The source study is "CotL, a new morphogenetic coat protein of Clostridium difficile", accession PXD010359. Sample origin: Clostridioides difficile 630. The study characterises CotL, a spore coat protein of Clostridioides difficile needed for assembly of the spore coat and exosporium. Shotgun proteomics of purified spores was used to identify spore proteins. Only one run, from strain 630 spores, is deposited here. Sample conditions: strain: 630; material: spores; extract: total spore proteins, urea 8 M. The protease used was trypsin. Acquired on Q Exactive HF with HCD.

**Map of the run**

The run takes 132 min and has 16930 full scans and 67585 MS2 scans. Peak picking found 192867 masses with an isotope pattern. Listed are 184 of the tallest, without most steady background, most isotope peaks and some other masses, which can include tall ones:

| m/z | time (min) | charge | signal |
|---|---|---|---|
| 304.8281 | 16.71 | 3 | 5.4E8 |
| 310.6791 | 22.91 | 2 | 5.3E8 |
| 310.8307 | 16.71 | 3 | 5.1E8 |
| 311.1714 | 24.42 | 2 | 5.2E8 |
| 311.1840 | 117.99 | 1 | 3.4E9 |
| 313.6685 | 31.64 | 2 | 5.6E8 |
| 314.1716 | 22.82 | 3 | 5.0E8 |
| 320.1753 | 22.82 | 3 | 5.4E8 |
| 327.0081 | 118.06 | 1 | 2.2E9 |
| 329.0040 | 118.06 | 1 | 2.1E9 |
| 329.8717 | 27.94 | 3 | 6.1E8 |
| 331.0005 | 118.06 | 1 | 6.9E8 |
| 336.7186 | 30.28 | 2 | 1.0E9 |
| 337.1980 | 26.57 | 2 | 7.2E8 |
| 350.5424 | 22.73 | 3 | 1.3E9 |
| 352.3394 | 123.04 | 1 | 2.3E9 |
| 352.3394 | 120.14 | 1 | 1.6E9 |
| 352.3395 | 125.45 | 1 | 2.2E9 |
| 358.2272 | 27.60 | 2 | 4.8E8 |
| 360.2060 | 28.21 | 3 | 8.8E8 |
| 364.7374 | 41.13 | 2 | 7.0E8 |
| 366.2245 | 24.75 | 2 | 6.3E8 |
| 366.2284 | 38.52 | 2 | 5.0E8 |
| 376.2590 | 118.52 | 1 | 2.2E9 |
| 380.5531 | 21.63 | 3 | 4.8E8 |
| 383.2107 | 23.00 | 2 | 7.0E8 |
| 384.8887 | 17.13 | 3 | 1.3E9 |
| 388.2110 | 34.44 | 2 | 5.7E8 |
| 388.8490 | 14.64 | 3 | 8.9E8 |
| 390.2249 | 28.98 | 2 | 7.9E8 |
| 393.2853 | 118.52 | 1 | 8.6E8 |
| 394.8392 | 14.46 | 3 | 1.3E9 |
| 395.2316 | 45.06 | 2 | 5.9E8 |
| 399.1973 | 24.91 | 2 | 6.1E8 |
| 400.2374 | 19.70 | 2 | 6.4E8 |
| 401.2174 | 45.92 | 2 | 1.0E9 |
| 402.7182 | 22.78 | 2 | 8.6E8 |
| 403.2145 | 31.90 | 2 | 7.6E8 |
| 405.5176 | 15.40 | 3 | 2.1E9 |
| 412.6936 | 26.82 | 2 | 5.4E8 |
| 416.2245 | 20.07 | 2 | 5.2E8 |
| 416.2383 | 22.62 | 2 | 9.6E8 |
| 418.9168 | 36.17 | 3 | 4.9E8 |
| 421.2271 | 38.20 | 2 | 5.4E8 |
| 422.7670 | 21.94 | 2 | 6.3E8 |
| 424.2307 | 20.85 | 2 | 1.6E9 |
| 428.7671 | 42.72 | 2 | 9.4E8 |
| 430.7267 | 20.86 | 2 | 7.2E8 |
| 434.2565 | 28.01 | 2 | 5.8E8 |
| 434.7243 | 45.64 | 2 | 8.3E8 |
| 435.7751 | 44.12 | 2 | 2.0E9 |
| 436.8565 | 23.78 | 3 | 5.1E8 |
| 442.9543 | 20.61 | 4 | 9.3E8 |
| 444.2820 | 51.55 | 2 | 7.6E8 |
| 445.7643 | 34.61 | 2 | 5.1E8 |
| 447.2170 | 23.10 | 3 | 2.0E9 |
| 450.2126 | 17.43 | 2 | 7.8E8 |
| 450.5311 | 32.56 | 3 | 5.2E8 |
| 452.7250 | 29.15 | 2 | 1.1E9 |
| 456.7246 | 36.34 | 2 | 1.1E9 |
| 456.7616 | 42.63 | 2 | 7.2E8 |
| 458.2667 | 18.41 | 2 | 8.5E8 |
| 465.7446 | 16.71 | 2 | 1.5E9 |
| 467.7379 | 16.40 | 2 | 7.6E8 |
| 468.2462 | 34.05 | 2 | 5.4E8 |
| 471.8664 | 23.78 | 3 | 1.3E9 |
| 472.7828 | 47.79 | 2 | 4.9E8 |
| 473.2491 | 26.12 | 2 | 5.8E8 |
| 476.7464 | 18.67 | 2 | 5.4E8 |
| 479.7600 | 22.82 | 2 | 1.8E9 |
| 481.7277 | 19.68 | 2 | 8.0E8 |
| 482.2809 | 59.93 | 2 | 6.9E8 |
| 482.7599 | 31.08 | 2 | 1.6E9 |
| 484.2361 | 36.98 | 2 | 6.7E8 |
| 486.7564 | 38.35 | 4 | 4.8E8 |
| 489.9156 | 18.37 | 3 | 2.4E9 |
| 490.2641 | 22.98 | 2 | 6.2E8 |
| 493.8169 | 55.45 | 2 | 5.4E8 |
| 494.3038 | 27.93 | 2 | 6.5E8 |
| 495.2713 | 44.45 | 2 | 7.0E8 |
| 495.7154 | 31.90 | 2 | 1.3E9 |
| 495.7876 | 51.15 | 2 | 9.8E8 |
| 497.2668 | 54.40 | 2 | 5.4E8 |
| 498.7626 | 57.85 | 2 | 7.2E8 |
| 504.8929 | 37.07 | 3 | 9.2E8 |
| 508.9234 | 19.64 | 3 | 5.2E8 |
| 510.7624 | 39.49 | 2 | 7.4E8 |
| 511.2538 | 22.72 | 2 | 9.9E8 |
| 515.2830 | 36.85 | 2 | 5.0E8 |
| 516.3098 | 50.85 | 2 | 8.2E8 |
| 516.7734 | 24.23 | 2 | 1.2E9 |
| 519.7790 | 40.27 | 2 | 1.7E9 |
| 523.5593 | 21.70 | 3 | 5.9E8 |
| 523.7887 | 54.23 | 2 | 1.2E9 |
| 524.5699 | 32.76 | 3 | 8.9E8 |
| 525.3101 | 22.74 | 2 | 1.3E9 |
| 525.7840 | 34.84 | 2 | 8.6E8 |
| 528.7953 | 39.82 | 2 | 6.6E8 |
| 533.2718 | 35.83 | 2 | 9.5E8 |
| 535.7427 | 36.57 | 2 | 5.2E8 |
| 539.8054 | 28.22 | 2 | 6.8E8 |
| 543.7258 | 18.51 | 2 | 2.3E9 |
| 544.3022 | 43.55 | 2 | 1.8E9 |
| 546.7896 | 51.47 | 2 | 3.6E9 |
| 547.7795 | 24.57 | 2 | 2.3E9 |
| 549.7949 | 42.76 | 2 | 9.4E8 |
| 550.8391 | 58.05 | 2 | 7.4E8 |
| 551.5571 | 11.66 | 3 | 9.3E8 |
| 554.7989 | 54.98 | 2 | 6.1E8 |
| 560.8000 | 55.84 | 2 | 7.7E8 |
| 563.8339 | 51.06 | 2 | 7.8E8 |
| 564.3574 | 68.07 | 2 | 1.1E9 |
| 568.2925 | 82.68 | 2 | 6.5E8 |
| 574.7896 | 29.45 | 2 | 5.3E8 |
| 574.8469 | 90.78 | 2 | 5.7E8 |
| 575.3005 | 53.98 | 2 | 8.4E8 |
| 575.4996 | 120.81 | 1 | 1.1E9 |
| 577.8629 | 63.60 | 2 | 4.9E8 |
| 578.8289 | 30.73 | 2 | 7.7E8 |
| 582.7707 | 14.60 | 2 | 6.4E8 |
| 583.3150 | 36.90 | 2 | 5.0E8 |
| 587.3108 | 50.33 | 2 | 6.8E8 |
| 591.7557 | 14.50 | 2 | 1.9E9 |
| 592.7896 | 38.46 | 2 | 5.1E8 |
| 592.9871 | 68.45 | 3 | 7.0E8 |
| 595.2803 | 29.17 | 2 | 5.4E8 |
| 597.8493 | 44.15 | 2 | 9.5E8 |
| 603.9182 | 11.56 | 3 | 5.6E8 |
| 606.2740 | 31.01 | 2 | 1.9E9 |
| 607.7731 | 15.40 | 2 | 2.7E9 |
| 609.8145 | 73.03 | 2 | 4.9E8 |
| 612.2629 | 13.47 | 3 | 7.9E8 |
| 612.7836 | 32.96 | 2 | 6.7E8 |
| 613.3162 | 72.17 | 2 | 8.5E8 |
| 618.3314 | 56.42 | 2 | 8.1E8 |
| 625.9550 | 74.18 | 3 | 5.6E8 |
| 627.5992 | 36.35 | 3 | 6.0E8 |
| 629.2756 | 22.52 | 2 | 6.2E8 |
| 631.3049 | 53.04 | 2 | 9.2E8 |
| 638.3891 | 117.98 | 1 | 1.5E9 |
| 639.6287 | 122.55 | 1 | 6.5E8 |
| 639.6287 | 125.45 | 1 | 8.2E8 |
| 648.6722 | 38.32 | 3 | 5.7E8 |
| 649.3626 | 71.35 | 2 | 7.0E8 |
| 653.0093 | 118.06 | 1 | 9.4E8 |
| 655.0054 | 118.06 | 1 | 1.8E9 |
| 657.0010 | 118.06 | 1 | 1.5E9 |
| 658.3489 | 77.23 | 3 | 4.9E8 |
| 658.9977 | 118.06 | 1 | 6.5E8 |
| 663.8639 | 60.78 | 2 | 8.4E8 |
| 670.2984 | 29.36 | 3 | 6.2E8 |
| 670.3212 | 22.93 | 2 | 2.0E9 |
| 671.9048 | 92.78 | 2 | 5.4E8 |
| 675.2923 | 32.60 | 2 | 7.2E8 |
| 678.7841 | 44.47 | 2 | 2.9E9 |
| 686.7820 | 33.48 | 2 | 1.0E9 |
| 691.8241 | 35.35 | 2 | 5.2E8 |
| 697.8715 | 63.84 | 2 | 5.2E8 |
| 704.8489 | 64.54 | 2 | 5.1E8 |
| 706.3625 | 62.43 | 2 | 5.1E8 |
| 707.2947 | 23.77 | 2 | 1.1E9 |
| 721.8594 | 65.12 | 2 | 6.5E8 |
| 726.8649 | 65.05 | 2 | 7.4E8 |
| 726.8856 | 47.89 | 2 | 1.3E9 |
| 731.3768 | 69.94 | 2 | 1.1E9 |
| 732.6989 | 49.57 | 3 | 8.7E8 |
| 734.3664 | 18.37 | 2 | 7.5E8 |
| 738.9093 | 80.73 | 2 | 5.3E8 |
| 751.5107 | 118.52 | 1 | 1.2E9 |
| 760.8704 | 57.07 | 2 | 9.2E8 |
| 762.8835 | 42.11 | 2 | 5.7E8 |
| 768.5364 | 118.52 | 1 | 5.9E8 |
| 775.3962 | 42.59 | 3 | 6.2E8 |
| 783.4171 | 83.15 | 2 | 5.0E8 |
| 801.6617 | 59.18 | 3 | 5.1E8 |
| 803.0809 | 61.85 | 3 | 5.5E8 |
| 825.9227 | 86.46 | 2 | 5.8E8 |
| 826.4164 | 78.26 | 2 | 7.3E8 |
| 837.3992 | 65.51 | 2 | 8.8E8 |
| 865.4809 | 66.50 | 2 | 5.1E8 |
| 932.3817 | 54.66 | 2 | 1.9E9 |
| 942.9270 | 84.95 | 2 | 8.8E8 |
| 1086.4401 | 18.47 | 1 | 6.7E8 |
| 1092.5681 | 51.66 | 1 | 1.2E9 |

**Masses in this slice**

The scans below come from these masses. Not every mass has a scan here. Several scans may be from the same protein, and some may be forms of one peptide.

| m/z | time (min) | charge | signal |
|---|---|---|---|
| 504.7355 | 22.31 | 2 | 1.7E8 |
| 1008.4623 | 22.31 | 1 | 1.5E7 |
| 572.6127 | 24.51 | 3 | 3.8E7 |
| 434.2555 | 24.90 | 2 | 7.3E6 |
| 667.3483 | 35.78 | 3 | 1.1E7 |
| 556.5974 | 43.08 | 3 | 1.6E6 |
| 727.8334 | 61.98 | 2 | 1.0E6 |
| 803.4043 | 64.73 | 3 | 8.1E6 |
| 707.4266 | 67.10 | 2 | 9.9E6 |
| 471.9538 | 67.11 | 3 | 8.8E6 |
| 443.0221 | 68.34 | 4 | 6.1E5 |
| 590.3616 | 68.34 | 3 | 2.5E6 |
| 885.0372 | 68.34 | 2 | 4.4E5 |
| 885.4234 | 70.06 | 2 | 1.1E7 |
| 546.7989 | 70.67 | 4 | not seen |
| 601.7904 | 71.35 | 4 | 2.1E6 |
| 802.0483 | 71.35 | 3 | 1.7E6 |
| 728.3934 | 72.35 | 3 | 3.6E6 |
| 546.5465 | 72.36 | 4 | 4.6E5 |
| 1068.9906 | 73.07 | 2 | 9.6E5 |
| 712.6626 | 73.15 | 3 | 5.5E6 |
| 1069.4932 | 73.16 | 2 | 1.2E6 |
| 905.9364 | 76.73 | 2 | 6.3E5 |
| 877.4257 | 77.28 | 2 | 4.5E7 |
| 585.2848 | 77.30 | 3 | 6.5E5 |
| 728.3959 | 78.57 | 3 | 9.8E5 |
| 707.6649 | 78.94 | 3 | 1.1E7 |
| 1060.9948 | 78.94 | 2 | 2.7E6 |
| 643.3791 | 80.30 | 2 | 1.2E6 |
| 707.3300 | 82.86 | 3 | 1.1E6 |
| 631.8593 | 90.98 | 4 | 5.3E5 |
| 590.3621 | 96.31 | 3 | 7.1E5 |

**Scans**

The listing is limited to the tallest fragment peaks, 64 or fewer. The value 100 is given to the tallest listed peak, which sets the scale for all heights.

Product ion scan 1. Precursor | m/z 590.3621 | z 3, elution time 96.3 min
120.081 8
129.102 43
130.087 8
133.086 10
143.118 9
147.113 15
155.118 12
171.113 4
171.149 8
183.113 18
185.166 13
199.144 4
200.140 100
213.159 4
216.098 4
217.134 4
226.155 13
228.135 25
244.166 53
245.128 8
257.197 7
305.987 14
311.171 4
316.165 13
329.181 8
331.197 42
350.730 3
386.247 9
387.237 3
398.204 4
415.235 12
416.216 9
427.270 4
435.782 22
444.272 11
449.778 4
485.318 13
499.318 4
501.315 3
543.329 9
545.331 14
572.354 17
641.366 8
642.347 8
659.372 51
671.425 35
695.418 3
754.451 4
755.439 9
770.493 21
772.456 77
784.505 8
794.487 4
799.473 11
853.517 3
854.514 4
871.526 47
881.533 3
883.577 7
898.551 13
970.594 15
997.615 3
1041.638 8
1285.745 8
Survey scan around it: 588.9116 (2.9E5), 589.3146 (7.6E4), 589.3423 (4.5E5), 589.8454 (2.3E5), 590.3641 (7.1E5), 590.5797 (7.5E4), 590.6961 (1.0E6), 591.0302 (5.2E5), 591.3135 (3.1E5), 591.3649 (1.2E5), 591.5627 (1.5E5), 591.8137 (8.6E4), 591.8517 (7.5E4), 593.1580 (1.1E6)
Likeliest peptide: NLKKPFAVVLNTLSPK - secure
Protein: Stage IV sporulation protein A (spoIVA, Q182W3)
Ions assigned:
F immonium	120.081
y1-H2O	129.102
y1-NH3	130.087
internal AV-CO	143.118
y1	147.113
internal AV	171.113
internal VV-CO	171.149
internal VL-CO	185.166
internal VV	199.144
a2	200.140
internal VL	213.159
internal NT	216.098
internal PF-CO	217.134
y2-H2O	226.155
b2	228.135
y2	244.166
internal PF	245.128
internal KK	257.197
internal LNT-H2O	311.171
internal PFA	316.165
internal LNT	329.181
y3	331.197
internal PFAV	415.235
internal NTLS	416.216
b8^2+	449.778
b9^2+	499.318
internal KKPF	501.315
y5	545.331
y6-H2O	641.366
y6-NH3	642.347
y6	659.372
y7-H2O	754.451
y7	772.456
y8-H2O	853.517
y8	871.526
b8-NH3	881.533
b8	898.551
y9	970.594
b9	997.615
y10	1041.638
y12	1285.745

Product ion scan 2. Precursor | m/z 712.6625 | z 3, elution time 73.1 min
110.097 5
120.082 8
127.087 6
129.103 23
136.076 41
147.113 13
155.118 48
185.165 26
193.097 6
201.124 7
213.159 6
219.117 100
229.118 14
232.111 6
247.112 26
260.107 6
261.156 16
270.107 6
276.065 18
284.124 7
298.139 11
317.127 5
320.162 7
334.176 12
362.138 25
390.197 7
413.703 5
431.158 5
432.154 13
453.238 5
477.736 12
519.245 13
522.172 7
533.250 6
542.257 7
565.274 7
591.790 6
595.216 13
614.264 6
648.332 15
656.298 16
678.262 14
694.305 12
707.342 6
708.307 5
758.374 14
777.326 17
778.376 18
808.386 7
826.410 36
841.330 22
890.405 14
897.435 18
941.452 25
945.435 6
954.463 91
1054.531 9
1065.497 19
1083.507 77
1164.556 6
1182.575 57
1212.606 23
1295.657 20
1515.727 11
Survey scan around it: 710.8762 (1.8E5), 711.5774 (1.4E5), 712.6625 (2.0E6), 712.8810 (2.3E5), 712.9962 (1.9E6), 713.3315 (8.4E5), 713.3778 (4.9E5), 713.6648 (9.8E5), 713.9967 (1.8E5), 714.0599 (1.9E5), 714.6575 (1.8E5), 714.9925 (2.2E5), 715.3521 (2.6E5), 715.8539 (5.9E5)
Likeliest peptide: M(ox)VDC(cam)VGYIVEGALGHEEGGK - secure
Protein: Stage IV sporulation protein A (spoIVA, Q182W3)
Ions assigned:
y1-H2O	129.103
Y immonium	136.076
y1	147.113
internal IV-CO	185.165
internal VE-CO	201.124
internal IV	213.159
a2	219.117
internal VE	229.118
internal C(cam)V-CO	232.111
b2	247.112
internal C(cam)V	260.107
y3	261.156
internal DC(cam)	276.065
b3-CH4SO	298.139
internal C(cam)VG	317.127
internal VGY	320.162
internal GYI	334.176
b3	362.138
y4	390.197
y8^2+	413.703
internal DC(cam)VG	432.154
y10^2+	477.736
y5	519.245
b4	522.172
y11-H2O^2+	533.250
y11^2+	542.257
y12^2+	591.790
b6-CH4SO	614.264
y13^2+	648.332
y6	656.298
b6	678.262
y15^2+	758.374
b7-CH4SO	777.326
y8-H2O	808.386
y8	826.410
b7	841.330
b8-CH4SO	890.405
y9	897.435
y18^2+	945.435
y10	954.463
y11-H2O	1065.497
y11	1083.507
y12-H2O	1164.556
y12	1182.575
y13	1295.657
y15	1515.727

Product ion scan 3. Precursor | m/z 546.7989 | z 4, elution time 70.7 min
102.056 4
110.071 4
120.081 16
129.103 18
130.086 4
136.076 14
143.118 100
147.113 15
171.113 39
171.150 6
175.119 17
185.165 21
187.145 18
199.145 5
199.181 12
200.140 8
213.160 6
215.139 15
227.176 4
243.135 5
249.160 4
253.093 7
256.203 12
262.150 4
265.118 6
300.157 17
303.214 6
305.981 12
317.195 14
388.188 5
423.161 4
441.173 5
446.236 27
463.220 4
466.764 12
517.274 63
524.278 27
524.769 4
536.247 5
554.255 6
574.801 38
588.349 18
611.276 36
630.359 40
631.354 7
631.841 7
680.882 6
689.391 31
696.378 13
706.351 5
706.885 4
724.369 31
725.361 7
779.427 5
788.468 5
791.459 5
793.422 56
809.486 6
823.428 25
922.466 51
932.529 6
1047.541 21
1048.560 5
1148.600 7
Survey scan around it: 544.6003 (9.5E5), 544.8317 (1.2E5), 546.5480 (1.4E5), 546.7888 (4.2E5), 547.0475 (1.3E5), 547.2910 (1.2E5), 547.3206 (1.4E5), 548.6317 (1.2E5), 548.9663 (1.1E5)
Likeliest peptide: DHSTIGIVVLTDGSVTGIDRK with an M+1 precursor - secure
Protein: Stage IV sporulation protein A (spoIVA, Q182W3)
Ions assigned:
H immonium	110.071
y1-H2O	129.103
y1-NH3	130.086
y1	147.113
b2	253.093
y2	303.214
b4-H2O	423.161
b4	441.173
y9^2+	466.764
y10^2+	524.278
b5-H2O	536.247
b5	554.255
y11^2+	574.801
y5	588.349
b6	611.276
y13^2+	680.882
y6	689.391
b7-H2O	706.351
b7	724.369
y7	788.468
b8	823.428
y9	932.529
y10	1047.541
y11	1148.600

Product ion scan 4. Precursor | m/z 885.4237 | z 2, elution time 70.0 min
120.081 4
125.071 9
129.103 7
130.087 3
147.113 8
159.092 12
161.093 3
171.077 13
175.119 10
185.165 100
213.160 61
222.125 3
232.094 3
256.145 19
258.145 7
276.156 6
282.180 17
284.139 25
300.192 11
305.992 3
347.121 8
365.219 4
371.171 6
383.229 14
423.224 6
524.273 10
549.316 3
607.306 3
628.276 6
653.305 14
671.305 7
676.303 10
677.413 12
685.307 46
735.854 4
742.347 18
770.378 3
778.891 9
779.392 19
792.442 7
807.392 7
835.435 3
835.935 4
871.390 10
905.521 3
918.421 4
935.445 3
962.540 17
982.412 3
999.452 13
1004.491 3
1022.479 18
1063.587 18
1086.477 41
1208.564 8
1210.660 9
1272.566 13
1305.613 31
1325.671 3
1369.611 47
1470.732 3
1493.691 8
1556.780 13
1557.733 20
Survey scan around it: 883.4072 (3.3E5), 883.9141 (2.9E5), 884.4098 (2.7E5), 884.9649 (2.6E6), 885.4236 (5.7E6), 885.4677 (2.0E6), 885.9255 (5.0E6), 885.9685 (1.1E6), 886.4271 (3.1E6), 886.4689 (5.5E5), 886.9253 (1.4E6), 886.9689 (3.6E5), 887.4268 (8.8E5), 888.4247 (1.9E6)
Likeliest peptide: LVSTPWSQEAM(ox)TFEK - secure
Protein: Stage IV sporulation protein A (spoIVA, Q182W3)
Ions assigned:
F immonium	120.081
y1-H2O	129.103
y1-NH3	130.087
y1	147.113
W immonium	159.092
a2	185.165
b2	213.160
internal PW-CO	256.145
y2-H2O	258.145
y2	276.156
b3-H2O	282.180
internal PW	284.139
b3	300.192
internal PWS	371.171
b4-H2O	383.229
y3	423.224
y4	524.273
y5-CH4SO	607.306
y10-NH3^2+	628.276
y11-CH4SO^2+	653.305
y5	671.305
y11-H2O^2+	676.303
y11^2+	685.307
y6	742.347
y7-CH4SO	807.392
y7	871.390
y8-CH4SO	935.445
y8-NH3	982.412
y8	999.452
y9-CH4SO	1022.479
y9	1086.477
y10-CH4SO	1208.564
y10	1272.566
y11-CH4SO	1305.613
y11	1369.611
y13-CH4SO	1493.691

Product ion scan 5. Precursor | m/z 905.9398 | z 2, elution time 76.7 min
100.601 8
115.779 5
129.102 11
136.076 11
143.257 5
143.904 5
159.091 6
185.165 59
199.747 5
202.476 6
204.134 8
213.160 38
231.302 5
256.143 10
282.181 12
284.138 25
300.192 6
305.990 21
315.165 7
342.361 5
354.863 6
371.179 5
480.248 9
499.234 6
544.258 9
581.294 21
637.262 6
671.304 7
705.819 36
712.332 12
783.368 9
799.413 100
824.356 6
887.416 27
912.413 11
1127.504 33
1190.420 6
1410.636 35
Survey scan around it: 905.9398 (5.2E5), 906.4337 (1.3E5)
Likeliest peptide: LVSTPWSQEAMTFE(cam)K - uncertain; LVSTPWSQEAMTFEK(cam) - outside chance
Protein: Stage IV sporulation protein A (spoIVA, Q182W3), if the peptide is right
Ions assigned (best match):
y1-H2O	129.102
W immonium	159.091
a2	185.165
b2	213.160
internal PW-CO	256.143
b3-H2O	282.181
internal PW	284.138
b3	300.192
y2-H2O	315.165
y3	480.248
internal PWSQ	499.234
y4	581.294
y11^2+	705.819
y5	712.332
y6	783.368
y7	912.413
y9	1127.504
y11	1410.636

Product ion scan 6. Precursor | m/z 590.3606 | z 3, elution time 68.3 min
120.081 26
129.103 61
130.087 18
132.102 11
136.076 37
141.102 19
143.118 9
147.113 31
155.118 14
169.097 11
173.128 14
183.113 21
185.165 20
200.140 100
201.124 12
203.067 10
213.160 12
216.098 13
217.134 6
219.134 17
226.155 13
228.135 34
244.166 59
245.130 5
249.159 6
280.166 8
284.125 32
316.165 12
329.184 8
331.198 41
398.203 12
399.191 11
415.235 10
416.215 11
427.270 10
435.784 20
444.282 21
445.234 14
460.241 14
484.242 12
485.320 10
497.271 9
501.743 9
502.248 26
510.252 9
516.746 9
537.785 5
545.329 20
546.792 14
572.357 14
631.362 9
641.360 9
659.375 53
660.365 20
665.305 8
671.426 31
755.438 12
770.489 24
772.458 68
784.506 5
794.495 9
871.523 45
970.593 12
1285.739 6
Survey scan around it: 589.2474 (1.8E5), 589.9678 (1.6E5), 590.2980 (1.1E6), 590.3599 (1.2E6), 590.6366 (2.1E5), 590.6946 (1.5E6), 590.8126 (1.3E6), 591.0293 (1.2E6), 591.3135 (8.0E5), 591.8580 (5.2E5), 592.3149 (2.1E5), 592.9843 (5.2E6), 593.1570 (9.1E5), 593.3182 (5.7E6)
Same precursor as scan 1, but 28 min earlier. Recurring here: scan 1's y2, y3, y5, y6, y7, y8, y9 and y12.
Likeliest peptide: NLKKPFAVVLNTLSPK - secure
Protein: Stage IV sporulation protein A (spoIVA, Q182W3)
Ions assigned:
F immonium	120.081
y1-H2O	129.103
y1-NH3	130.087
y1	147.113
internal LS-CO	173.128
internal LS-H2O	183.113
internal VL-CO	185.165
a2	200.140
internal LS	201.124
internal VL	213.160
internal NT	216.098
internal PF-CO	217.134
y2-H2O	226.155
b2	228.135
y2	244.166
internal PF	245.130
internal PFA	316.165
internal LNT	329.184
y3	331.198
internal PFAV	415.235
internal NTLS	416.215
y4	444.282
y5	545.329
y6-H2O	641.360
y6	659.375
y7-NH3	755.438
y7	772.458
y8	871.523
y9	970.593
y12	1285.739

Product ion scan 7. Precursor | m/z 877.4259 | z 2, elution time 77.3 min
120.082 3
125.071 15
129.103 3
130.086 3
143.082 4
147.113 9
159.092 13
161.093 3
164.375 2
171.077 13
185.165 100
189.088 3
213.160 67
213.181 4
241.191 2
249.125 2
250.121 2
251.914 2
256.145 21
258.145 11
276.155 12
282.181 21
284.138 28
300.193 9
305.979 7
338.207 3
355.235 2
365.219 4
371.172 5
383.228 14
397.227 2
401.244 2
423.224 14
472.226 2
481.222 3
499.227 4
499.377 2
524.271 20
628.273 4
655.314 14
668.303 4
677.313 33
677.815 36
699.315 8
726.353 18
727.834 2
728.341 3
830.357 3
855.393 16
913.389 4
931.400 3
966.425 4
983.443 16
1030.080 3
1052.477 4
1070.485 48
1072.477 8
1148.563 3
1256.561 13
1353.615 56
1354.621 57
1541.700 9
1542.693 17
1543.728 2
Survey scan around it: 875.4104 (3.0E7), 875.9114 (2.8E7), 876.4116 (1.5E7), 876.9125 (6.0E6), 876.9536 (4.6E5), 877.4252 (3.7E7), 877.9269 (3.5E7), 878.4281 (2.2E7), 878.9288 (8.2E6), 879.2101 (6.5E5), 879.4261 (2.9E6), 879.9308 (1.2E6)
Compared with scan 4, this peptide measures about 16.00 Da lighter. Shared peaks include that scan's b2, b3, y1, y2, y3 and y4. Shifted by that mass: scan 4's y5 to 655.314, y6 to 726.353, y7 to 855.393, y8 to 983.443, y9 to 1070.485.
Likeliest peptide: LVSTPWSQEAMTFEK - secure
Protein: Stage IV sporulation protein A (spoIVA, Q182W3)
Ions assigned:
F immonium	120.082
y1-H2O	129.103
y1-NH3	130.086
y1	147.113
W immonium	159.092
internal ST-CO	161.093
internal ST-H2O	171.077
a2	185.165
internal ST	189.088
b2	213.160
internal TF	249.125
internal PW-CO	256.145
y2-H2O	258.145
y2	276.155
b3-H2O	282.181
internal PW	284.138
b3	300.193
internal PWS	371.172
b4-H2O	383.228
b4	401.244
y3	423.224
internal PWSQ	499.227
y4	524.271
internal PWSQE	628.273
y5	655.314
y11-H2O^2+	668.303
y11^2+	677.313
y11^2+ iso1	677.815
internal PWSQEA	699.315
y6	726.353
y12^2+	727.834
y12^2+ iso1	728.341
y7	855.393
y8-NH3	966.425
y8	983.443
y9-H2O	1052.477
y9	1070.485
y10	1256.561
y11	1353.615
y11 iso1	1354.621
y13	1541.700

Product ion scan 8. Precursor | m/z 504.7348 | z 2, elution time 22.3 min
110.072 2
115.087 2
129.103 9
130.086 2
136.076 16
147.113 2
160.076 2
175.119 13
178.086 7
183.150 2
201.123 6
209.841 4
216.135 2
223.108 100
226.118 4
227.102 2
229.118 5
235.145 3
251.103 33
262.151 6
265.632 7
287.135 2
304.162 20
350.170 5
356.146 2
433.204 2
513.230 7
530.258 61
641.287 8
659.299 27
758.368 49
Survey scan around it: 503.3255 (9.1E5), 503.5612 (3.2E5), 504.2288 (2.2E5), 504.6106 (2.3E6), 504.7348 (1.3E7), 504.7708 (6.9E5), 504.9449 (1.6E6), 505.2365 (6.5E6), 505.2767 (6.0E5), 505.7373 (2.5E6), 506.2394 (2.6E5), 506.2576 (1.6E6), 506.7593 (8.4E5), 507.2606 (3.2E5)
Likeliest peptide: SYVEPEER - secure
Protein: Stage IV sporulation protein A (spoIVA, Q182W3)
Ions assigned:
Y immonium	136.076
y1	175.119
internal VE-CO	201.123
a2	223.108
internal EP	227.102
internal VE	229.118
b2	251.103
y4^2+	265.632
y2-NH3	287.135
y2	304.162
b3	350.170
internal EPE	356.146
y3	433.204
y4-NH3	513.230
y4	530.258
y5-H2O	641.287
y5	659.299
y6	758.368

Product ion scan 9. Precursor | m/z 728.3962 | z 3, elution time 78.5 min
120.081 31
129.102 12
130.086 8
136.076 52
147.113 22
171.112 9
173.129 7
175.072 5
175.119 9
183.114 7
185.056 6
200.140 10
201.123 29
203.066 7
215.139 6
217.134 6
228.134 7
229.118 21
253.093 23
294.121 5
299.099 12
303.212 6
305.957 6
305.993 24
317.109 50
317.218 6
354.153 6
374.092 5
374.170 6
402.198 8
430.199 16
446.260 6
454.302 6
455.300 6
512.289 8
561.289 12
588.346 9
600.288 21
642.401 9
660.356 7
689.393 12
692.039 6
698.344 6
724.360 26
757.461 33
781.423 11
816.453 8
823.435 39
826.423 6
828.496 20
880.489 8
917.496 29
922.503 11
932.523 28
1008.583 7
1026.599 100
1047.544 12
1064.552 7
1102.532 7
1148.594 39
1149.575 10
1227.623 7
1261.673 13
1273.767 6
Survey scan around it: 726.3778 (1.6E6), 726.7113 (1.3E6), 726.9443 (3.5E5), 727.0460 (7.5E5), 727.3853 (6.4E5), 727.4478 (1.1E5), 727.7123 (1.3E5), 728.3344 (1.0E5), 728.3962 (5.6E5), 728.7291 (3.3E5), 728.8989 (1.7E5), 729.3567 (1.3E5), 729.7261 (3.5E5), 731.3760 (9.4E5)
Likeliest peptide: DHSTIGIVVLTDGSVTGIDRK - secure
Protein: Stage IV sporulation protein A (spoIVA, Q182W3)
Ions assigned:
y1-H2O	129.102
y1-NH3	130.086
y1	147.113
b2	253.093
y2	303.212
y5	588.346
y6	689.393
b7	724.360
b8	823.435
b9	922.503
y9	932.523
y10	1047.544
y11	1148.594
y12	1261.673

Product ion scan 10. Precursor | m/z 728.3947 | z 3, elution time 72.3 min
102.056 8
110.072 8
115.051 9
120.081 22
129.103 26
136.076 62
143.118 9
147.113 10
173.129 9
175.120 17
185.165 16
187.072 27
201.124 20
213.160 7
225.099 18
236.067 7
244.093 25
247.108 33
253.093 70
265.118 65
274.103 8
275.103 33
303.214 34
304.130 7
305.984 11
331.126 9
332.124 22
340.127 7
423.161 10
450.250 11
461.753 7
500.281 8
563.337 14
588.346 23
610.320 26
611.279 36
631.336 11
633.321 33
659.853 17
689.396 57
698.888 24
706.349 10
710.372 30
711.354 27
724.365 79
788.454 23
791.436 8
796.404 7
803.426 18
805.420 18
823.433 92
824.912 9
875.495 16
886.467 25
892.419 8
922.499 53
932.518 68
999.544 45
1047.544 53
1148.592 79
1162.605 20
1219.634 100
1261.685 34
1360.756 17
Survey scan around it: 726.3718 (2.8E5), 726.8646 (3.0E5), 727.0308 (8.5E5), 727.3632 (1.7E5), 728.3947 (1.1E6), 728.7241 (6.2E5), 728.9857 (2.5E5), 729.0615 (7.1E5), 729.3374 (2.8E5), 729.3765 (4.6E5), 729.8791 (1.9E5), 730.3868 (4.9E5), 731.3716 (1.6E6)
The same precursor as scan 9, but 6 min earlier. Recurring here: scan 9's y1, y2, y5, y6, y9, y10, y11 and y12.
Likeliest peptide: DHSTIGIVVLTDGSVTGIDRK - secure
Protein: Stage IV sporulation protein A (spoIVA, Q182W3)
Ions assigned:
H immonium	110.072
y1-H2O	129.103
y1	147.113
internal VT-CO	173.129
internal IV-CO	185.165
internal VT	201.124
internal IV	213.160
a2	225.099
b2	253.093
internal TDG	274.103
y2	303.214
b3	340.127
b4-H2O	423.161
b9^2+	461.753
y5	588.346
b6	611.279
y12^2+	631.336
y6	689.396
b7-H2O	706.349
b7	724.365
b8-H2O	805.420
b8	823.433
y8	875.495
b9	922.499
y9	932.518
y10	1047.544
y11	1148.592
y12	1261.685
y13	1360.756

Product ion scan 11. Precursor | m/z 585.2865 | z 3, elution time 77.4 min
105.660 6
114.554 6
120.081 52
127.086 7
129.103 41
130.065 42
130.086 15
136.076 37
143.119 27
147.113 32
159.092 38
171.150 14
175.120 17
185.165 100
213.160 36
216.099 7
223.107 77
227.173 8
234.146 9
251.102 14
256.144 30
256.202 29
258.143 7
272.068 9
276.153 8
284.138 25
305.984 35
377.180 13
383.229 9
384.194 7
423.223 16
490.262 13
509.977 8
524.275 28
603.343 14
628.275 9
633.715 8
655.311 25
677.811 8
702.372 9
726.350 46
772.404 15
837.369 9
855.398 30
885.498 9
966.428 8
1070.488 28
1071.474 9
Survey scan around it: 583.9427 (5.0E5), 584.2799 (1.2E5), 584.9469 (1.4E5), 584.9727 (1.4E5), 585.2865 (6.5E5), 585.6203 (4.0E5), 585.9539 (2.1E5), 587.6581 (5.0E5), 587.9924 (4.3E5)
The same neutral mass as scan 7, at another charge and at about the same time. The peaks in common include that scan's y1, y2, y3, y4, y5, y6, y7 and y9.
Likeliest peptide: LVSTPWSQEAMTFEK - secure
Protein: Stage IV sporulation protein A (spoIVA, Q182W3)
Ions assigned:
F immonium	120.081
y1-H2O	129.103
y1-NH3	130.086
y1	147.113
W immonium	159.092
a2	185.165
b2	213.160
internal SQ	216.099
internal PW-CO	256.144
y2-H2O	258.143
y2	276.153
internal PW	284.138
b4-H2O	383.229
y3	423.223
y4	524.275
internal PWSQE	628.275
y5	655.311
y6	726.350
y7-H2O	837.369
y7	855.398
y8-NH3	966.428
y9	1070.488

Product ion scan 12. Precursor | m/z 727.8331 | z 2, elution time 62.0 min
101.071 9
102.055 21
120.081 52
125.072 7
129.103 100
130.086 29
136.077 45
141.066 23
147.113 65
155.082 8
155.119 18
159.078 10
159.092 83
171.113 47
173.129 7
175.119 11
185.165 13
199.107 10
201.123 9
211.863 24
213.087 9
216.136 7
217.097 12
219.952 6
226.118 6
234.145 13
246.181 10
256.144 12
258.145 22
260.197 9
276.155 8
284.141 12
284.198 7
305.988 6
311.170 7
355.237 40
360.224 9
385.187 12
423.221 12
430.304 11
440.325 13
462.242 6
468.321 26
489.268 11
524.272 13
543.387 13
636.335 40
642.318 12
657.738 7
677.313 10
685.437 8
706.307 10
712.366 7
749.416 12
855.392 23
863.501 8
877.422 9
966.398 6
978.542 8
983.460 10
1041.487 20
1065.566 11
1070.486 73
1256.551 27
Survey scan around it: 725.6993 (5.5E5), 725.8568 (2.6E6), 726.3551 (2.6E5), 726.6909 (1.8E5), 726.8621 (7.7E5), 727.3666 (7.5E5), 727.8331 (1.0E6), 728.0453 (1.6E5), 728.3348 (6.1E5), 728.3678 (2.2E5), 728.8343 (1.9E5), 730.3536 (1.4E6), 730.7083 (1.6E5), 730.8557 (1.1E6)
Against scan 7, the neutral mass is about 299.19 Da lighter. Shared peaks include scan 7's y2, y3, y4, y7, y8, y9, y10 and y11^2+.
Likeliest peptide: TPWSQEAMTFEK - secure
Protein: Stage IV sporulation protein A (spoIVA, Q182W3)
Ions assigned:
Q immonium	101.071
E immonium	102.055
F immonium	120.081
y1-H2O	129.103
y1-NH3	130.086
y1	147.113
W immonium	159.092
a2	171.113
b2	199.107
internal PW-CO	256.144
y2-H2O	258.145
y2	276.155
internal PW	284.141
b3	385.187
y3	423.221
y4	524.272
y11^2+	677.313
y7	855.392
y8	983.460
y9	1070.486
y10	1256.551

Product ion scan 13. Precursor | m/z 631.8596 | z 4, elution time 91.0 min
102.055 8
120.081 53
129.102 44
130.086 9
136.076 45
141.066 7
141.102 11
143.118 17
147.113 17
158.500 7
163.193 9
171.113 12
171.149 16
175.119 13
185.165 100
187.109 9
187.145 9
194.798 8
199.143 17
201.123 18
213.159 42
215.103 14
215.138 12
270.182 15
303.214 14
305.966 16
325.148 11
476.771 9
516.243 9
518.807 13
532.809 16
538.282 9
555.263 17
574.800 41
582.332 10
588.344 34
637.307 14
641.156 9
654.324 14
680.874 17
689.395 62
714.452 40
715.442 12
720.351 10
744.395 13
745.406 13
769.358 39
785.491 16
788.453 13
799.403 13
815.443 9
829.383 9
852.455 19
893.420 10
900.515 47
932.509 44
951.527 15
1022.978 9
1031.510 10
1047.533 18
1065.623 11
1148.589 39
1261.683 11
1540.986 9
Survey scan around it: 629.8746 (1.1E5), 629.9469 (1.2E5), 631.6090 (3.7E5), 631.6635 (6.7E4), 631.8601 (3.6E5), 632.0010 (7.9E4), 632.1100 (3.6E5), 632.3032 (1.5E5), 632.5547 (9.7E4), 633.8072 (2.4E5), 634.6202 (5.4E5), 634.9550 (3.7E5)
Likeliest peptide: VIKDHSTIGIVVLTDGSVTGIDRK with an M+1 precursor - secure
Protein: Stage IV sporulation protein A (spoIVA, Q182W3)
Ions assigned:
y1-H2O	129.102
y1-NH3	130.086
y1	147.113
a2	185.165
b2	213.159
internal GIV	270.182
y2	303.214
b10^2+	532.809
y11^2+	574.800
b11^2+	582.332
y5	588.344
y13^2+	680.874
y6	689.395
y7	788.453
y9	932.509
b9	951.527
y10	1047.533
y11	1148.589
y12	1261.683

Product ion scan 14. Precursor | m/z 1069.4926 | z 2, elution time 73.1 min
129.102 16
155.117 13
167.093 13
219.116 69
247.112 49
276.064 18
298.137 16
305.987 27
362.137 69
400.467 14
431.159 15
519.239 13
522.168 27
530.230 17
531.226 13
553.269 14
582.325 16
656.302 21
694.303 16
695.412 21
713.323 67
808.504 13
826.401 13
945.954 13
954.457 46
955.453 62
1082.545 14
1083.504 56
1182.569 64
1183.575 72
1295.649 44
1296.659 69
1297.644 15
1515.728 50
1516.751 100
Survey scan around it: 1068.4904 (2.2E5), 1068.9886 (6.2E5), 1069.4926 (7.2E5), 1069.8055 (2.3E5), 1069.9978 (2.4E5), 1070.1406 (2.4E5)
Likeliest peptide: M(ox)VDC(cam)VGYIVEGALGHEEGGK with an M+2 precursor - secure
Protein: Stage IV sporulation protein A (spoIVA, Q182W3)
Ions assigned:
y1-H2O	129.102
a2	219.116
b2	247.112
internal DC(cam)	276.064
b3-CH4SO	298.137
b3	362.137
y5	519.239
b4	522.168
y6	656.302
y7	713.323
y8	826.401
y10	954.457
y10 iso1	955.453
y11	1083.504
y12	1182.569
y12 iso1	1183.575
y13	1295.649
y13 iso1	1296.659
y15	1515.728

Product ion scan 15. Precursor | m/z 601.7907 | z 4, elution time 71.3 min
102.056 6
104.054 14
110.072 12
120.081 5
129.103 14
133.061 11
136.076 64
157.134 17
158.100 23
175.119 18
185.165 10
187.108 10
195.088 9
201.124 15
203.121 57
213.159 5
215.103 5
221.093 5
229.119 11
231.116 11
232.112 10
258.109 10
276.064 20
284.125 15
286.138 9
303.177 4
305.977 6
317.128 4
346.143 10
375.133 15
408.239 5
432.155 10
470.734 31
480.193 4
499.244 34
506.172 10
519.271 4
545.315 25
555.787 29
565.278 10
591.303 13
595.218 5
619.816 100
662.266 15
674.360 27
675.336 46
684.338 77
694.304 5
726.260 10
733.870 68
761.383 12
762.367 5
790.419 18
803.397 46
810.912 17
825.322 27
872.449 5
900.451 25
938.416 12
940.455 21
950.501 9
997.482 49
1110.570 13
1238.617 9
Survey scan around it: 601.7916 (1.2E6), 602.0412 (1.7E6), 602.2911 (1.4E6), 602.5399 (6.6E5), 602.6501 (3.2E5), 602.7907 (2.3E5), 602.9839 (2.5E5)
Likeliest peptide: MVDC(cam)VGYIVEGALGHEEGGKQR - secure
Protein: Stage IV sporulation protein A (spoIVA, Q182W3)
Ions assigned:
E immonium	102.056
M immonium	104.054
H immonium	110.072
Y immonium	136.076
y1	175.119
internal IV-CO	185.165
internal VD-CO	187.108
internal GH	195.088
internal VE-CO	201.124
a2	203.121
internal IV	213.159
internal VD	215.103
internal GY	221.093
internal VE	229.119
b2	231.116
internal EGA	258.109
internal DC(cam)	276.064
internal VEG	286.138
y2	303.177
internal C(cam)VG	317.128
b3	346.143
internal VDC(cam)	375.133
internal DC(cam)VG	432.155
y8^2+	470.734
internal C(cam)VGY	480.193
y9^2+	499.244
b4	506.172
y5	545.315
y10^2+	555.787
y11^2+	591.303
y12^2+	619.816
b6	662.266
y6	674.360
y13-H2O^2+	675.336
y13^2+	684.338
y14^2+	733.870
y15^2+	790.419
y7	803.397
b7	825.322
y17^2+	900.451
b8	938.416
y8	940.455
y9	997.482
y10	1110.570
y12	1238.617

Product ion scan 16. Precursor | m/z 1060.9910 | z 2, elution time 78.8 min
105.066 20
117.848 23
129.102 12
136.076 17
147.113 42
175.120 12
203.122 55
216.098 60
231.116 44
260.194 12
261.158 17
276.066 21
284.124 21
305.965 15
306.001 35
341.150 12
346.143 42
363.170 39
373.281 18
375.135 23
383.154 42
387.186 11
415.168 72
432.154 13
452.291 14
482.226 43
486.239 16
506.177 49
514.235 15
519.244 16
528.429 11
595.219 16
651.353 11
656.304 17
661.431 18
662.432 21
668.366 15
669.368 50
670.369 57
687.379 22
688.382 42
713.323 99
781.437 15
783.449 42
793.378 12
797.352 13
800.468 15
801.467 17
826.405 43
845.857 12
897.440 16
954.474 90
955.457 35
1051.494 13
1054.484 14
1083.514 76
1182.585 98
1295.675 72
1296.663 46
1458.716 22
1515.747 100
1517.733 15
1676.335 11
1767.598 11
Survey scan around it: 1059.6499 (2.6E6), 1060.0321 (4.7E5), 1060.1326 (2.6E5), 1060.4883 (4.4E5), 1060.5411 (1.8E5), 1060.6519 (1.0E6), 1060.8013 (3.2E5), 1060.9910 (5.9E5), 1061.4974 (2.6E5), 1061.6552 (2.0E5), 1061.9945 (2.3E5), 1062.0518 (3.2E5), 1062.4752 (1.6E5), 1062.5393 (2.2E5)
Likeliest peptide: MVDC(cam)VGYIVEGALGHEEGGK with an M+1 precursor - secure
Protein: Stage IV sporulation protein A (spoIVA, Q182W3)
Ions assigned:
y1-H2O	129.102
Y immonium	136.076
y1	147.113
a2	203.122
b2	231.116
y3	261.158
internal DC(cam)	276.066
b3	346.143
internal VDC(cam)	375.135
internal DC(cam)VG	432.154
b4	506.177
y5	519.244
y6	656.304
y7	713.323
y8	826.405
y9	897.440
y10	954.474
p-H2O^2+	1051.494
y11	1083.514
y12	1182.585
y13	1295.675
y14	1458.716
y15	1515.747

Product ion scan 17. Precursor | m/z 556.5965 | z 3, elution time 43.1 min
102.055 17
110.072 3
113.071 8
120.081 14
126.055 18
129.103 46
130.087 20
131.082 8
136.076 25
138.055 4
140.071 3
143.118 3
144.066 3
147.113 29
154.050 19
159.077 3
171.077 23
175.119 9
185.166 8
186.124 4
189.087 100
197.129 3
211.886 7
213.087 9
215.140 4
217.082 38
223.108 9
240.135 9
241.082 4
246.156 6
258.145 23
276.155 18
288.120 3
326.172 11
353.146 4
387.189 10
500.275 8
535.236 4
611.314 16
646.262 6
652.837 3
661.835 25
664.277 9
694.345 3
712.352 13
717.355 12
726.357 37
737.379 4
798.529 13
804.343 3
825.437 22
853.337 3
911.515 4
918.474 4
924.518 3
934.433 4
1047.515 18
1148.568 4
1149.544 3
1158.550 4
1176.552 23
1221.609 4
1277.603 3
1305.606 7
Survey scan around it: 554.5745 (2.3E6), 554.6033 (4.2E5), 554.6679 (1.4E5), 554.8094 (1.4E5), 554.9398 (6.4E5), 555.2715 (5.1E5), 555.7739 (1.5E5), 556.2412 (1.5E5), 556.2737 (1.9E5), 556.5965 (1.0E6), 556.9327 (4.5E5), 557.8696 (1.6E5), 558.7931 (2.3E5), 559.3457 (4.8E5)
Likeliest peptide: SEETSMLRSELEEK - probable
Protein: Stage IV sporulation protein A (spoIVA, Q182W3)
Ions assigned:
E immonium	102.055
y1-H2O	129.103
y1-NH3	130.087
y1	147.113
a2	189.087
b2	217.082
y2-H2O	258.145
y2	276.155
y3-H2O	387.189
y4-H2O	500.275
y10^2+	611.314
y11-H2O^2+	652.837
y11^2+	661.835
y12-H2O^2+	717.355
y12^2+	726.357
b8	934.433
y10	1221.609

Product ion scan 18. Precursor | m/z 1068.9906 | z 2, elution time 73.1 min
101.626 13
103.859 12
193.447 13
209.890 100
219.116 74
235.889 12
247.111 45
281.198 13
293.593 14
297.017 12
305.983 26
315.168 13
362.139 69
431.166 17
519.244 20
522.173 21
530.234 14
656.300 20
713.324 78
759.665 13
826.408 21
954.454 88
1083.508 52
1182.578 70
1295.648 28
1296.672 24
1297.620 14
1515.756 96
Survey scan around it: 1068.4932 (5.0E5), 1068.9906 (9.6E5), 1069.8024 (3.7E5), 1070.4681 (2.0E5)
Likeliest peptide: M(ox)VDC(cam)VGYIVEGALGHEEGGK with an M+1 precursor - secure
Protein: Stage IV sporulation protein A (spoIVA, Q182W3)
Ions assigned:
a2	219.116
b2	247.111
b3	362.139
y5	519.244
b4	522.173
y6	656.300
y7	713.324
y8	826.408
y11	1083.508
y12	1182.578
y13	1295.648
y15	1515.756

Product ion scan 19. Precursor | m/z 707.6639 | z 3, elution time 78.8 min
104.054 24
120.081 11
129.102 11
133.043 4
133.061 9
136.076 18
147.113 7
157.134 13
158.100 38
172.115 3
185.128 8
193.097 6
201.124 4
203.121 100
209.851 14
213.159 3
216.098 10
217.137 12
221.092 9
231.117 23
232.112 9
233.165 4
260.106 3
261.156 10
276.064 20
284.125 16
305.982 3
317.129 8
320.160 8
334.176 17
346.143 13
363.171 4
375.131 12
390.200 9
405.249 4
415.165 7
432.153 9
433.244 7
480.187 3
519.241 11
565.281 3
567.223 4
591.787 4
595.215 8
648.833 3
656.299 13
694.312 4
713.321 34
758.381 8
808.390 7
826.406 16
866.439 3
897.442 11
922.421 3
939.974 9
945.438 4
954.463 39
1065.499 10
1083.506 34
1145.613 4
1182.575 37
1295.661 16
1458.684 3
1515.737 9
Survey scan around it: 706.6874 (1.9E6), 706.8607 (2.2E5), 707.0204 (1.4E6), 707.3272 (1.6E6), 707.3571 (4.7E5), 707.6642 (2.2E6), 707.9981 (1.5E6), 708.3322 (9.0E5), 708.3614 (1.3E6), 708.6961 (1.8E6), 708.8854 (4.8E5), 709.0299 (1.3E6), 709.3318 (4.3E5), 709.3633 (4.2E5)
Likeliest peptide: MVDC(cam)VGYIVEGALGHEEGGK with an M+1 precursor - secure
Protein: Stage IV sporulation protein A (spoIVA, Q182W3)
Ions assigned:
M immonium	104.054
y1-H2O	129.102
C(cam) immonium	133.043
Y immonium	136.076
y1	147.113
internal AL-CO	157.134
internal AL	185.128
internal GY-CO	193.097
a2	203.121
internal IV	213.159
internal GY	221.092
b2	231.117
internal C(cam)V-CO	232.112
internal C(cam)V	260.106
y3	261.156
internal DC(cam)	276.064
internal C(cam)VG	317.129
internal VGY	320.160
internal GYI	334.176
b3	346.143
internal VDC(cam)	375.131
y4	390.200
internal DC(cam)VG	432.153
internal VGYI	433.244
y5	519.241
y12^2+	591.787
y6	656.299
y7	713.321
y15^2+	758.381
y8-H2O	808.390
y8	826.406
y9	897.442
y18^2+	945.438
y10	954.463
y11-H2O	1065.499
y11	1083.506
y12	1182.575
y13	1295.661
y15	1515.737

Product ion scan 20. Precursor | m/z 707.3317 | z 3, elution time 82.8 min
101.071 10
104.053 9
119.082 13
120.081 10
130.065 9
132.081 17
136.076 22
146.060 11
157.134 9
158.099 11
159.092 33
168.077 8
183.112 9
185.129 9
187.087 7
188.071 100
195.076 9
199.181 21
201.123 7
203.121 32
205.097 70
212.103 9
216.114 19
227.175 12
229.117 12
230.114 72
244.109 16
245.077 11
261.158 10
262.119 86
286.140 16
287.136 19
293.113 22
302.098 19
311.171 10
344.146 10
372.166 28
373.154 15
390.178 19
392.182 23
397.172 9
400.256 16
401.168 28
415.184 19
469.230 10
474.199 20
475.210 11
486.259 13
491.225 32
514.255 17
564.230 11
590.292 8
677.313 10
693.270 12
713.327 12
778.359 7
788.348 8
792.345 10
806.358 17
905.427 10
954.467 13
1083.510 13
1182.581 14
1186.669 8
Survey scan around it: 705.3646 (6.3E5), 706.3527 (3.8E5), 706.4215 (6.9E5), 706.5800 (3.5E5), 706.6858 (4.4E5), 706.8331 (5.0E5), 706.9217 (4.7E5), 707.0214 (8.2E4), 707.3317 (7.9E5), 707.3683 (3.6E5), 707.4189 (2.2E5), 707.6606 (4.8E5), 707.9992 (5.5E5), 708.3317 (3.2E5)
Relative to scan 2, this peptide measures about 15.99 Da lighter. Recurring here: that scan's y3, y10, y11 and y12.
Likeliest peptide: MVDC(cam)VGYIVEGALGHEEGGK - probable
Protein: Stage IV sporulation protein A (spoIVA, Q182W3)
Ions assigned:
M immonium	104.053
Y immonium	136.076
y4-NH3^2+	187.087
a2	203.121
y3	261.158
y10-NH3^2+	469.230
y7	713.327
y10	954.467
y11	1083.510
y12	1182.581

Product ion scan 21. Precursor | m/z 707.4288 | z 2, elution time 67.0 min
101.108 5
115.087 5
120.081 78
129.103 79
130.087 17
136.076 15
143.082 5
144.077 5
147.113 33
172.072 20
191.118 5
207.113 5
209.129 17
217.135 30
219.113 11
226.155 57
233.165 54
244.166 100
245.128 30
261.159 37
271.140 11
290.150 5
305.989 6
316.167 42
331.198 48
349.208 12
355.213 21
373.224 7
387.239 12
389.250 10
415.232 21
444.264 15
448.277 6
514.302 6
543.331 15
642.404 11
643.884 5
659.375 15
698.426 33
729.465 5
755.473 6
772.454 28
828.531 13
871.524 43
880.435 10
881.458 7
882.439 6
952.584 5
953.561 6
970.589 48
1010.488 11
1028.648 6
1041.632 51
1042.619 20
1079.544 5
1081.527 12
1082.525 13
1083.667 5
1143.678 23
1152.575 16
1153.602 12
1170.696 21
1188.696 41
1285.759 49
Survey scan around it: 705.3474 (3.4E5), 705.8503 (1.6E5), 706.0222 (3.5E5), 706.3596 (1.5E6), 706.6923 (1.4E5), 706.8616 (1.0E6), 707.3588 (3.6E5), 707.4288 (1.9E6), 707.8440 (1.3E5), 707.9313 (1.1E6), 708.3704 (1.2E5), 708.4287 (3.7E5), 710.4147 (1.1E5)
Against scan 6, this peptide measures about 355.22 Da lighter. Shared peaks include that scan's y1, y2, y3, y6, y7, y8 and y12.
Likeliest peptide: KPFAVVLNTLSPK - secure
Protein: Stage IV sporulation protein A (spoIVA, Q182W3)
Ions assigned:
a1	101.108
F immonium	120.081
y1-H2O	129.103
y1-NH3	130.087
y1	147.113
internal FA-CO	191.118
b2-NH3	209.129
internal PF-CO	217.135
internal FA	219.113
b2	226.155
y2	244.166
internal PF	245.128
internal PFA	316.167
y3	331.198
b3-H2O	355.213
b3	373.224
internal PFAV	415.232
b4	444.264
internal PFAVV	514.302
b5	543.331
b6	642.404
y6	659.375
p-H2O^2+	698.426
b7	755.473
y7	772.454
y8	871.524
y9-H2O	952.584
b9-NH3	953.561
b9	970.589
y10	1041.632
b10	1083.667
b11	1170.696
y11	1188.696
y12	1285.759

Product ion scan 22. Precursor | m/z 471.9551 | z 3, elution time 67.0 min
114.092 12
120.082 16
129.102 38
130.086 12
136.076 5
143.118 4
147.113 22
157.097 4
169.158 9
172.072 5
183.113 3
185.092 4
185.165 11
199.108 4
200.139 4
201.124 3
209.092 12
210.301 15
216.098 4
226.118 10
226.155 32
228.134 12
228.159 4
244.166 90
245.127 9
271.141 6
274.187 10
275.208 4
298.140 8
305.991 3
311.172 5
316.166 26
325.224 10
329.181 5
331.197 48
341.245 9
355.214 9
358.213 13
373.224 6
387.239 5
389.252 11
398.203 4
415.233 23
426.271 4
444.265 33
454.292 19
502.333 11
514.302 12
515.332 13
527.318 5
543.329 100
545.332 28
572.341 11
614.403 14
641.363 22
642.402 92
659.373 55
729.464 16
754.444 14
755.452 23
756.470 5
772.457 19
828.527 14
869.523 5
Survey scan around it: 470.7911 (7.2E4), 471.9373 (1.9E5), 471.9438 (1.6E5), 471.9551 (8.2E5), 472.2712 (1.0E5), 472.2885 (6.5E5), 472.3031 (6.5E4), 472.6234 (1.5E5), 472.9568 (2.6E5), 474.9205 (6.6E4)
Same neutral mass as scan 21, in a different charge state and at about the same time. The peaks in common include that scan's b4, b5, b6, y1, y2, y3, y6 and y7.
Likeliest peptide: KPFAVVLNTLSPK - secure
Protein: Stage IV sporulation protein A (spoIVA, Q182W3)
Ions assigned:
F immonium	120.082
y1-H2O	129.102
y1-NH3	130.086
y1	147.113
y3-H2O^2+	157.097
internal LS-H2O	183.113
internal SP	185.092
internal LN-CO	200.139
internal LS	201.124
internal NT	216.098
b2	226.155
internal LN	228.134
y2	244.166
internal PF	245.127
internal LNT-H2O	311.172
internal PFA	316.166
internal LNT	329.181
y3	331.197
b3-H2O	355.214
b3	373.224
internal PFAV	415.233
y4-H2O	426.271
b4	444.265
internal PFAVV	514.302
a5	515.332
y5-H2O	527.318
b5	543.329
y5	545.332
a6	614.403
y6-H2O	641.363
b6	642.402
y6	659.373
y7-H2O	754.444
y7	772.457
b8	869.523
Likely co-fragmented peptide: NGVDSLVNIINKK/3 at m/z 471.94, with b2 172.072, b3 271.141, y2 275.208, y3 389.252, y4 502.333, y6 729.464, y7 828.527

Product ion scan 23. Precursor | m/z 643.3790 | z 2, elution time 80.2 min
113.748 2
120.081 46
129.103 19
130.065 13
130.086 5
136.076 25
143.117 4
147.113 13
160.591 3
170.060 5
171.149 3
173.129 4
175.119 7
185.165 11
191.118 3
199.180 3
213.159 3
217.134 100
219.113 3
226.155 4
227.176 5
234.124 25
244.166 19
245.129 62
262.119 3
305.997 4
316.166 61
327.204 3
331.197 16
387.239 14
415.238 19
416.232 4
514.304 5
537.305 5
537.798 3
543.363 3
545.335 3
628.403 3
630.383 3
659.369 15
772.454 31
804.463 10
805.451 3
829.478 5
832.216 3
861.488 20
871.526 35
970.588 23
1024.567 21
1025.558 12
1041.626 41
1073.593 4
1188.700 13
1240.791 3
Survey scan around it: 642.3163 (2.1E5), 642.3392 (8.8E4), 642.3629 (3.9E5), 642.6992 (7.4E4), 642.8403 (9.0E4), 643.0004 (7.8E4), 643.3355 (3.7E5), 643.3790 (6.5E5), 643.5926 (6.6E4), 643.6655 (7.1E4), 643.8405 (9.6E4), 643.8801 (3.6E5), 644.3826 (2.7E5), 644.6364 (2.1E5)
Against scan 21, this peptide measures about 128.10 Da lighter. Recurring here: that scan's y1, y2, y3, y6, y7, y8, y10 and y11. Shifted by that mass: scan 21's b3 to 245.129 (b2 here), b4 to 316.166 (b3 here), b5 to 415.238 (b4 here), b6 to 514.304 (b5 here).
Likeliest peptide: PFAVVLNTLSPK - secure
Protein: Stage IV sporulation protein A (spoIVA, Q182W3)
Ions assigned:
F immonium	120.081
y1-H2O	129.103
y1-NH3	130.086
y1	147.113
internal VL-CO	185.165
internal FA-CO	191.118
internal VL	213.159
a2	217.134
internal FA	219.113
y2-H2O	226.155
y2	244.166
b2	245.129
b3	316.166
internal VLN	327.204
y3	331.197
a4	387.239
b4	415.238
b5	514.304
y5	545.335
y6	659.369
y7	772.454
y8	871.526
y9	970.588
b10-H2O	1024.567
b10-NH3	1025.558
y10	1041.626
y11	1188.700

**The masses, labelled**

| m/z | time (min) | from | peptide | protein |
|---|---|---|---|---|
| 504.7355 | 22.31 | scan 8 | SYVEPEER | spoIVA |
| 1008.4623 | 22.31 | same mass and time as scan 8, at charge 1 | SYVEPEER | spoIVA |
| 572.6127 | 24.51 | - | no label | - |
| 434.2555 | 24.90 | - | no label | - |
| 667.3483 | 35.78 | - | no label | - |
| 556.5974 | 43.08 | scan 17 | SEETSMLRSELEEK | spoIVA |
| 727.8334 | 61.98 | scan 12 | TPWSQEAMTFEK | spoIVA |
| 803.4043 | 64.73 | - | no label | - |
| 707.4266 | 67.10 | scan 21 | KPFAVVLNTLSPK | spoIVA |
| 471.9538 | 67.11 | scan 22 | KPFAVVLNTLSPK | spoIVA |
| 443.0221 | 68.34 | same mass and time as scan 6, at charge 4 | NLKKPFAVVLNTLSPK | spoIVA |
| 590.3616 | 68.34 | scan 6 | NLKKPFAVVLNTLSPK | spoIVA |
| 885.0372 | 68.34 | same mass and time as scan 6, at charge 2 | NLKKPFAVVLNTLSPK | spoIVA |
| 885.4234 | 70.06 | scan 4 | LVSTPWSQEAM(ox)TFEK | spoIVA |
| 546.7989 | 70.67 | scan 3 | DHSTIGIVVLTDGSVTGIDRK with an M+1 precursor | spoIVA |
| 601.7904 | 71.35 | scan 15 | MVDC(cam)VGYIVEGALGHEEGGKQR | spoIVA |
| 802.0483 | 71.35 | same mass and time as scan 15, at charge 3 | MVDC(cam)VGYIVEGALGHEEGGKQR | spoIVA |
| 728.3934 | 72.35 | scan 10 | DHSTIGIVVLTDGSVTGIDRK | spoIVA |
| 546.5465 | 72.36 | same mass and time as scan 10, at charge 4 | DHSTIGIVVLTDGSVTGIDRK | spoIVA |
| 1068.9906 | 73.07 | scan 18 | M(ox)VDC(cam)VGYIVEGALGHEEGGK with an M+1 precursor | spoIVA |
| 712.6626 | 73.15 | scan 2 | M(ox)VDC(cam)VGYIVEGALGHEEGGK | spoIVA |
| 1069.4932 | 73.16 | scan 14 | M(ox)VDC(cam)VGYIVEGALGHEEGGK with an M+2 precursor | spoIVA |
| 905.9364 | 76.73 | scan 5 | LVSTPWSQEAMTFE(cam)K (only a guess) | spoIVA, if the peptide is right |
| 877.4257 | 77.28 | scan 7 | LVSTPWSQEAMTFEK | spoIVA |
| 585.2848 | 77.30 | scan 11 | LVSTPWSQEAMTFEK | spoIVA |
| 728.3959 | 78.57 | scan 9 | DHSTIGIVVLTDGSVTGIDRK | spoIVA |
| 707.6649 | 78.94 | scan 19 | MVDC(cam)VGYIVEGALGHEEGGK with an M+1 precursor | spoIVA |
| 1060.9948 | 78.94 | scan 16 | MVDC(cam)VGYIVEGALGHEEGGK with an M+1 precursor | spoIVA |
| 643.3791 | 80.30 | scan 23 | PFAVVLNTLSPK | spoIVA |
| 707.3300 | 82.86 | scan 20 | MVDC(cam)VGYIVEGALGHEEGGK | spoIVA |
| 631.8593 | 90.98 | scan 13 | VIKDHSTIGIVVLTDGSVTGIDRK with an M+1 precursor | spoIVA |
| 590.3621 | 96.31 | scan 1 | NLKKPFAVVLNTLSPK | spoIVA |

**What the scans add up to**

- Scans 1, 2, 3, 4, 6, 7, 8, 9, 10, 11, 12, 13, 14, 15, 16, 17, 18, 19, 20, 21, 22 and 23: 11 peptides of Stage IV sporulation protein A (spoIVA, Q182W3). These scans cover residues 94-130, 139-170 and 177-206 of its 491 residues. Scan 5 may belong here too.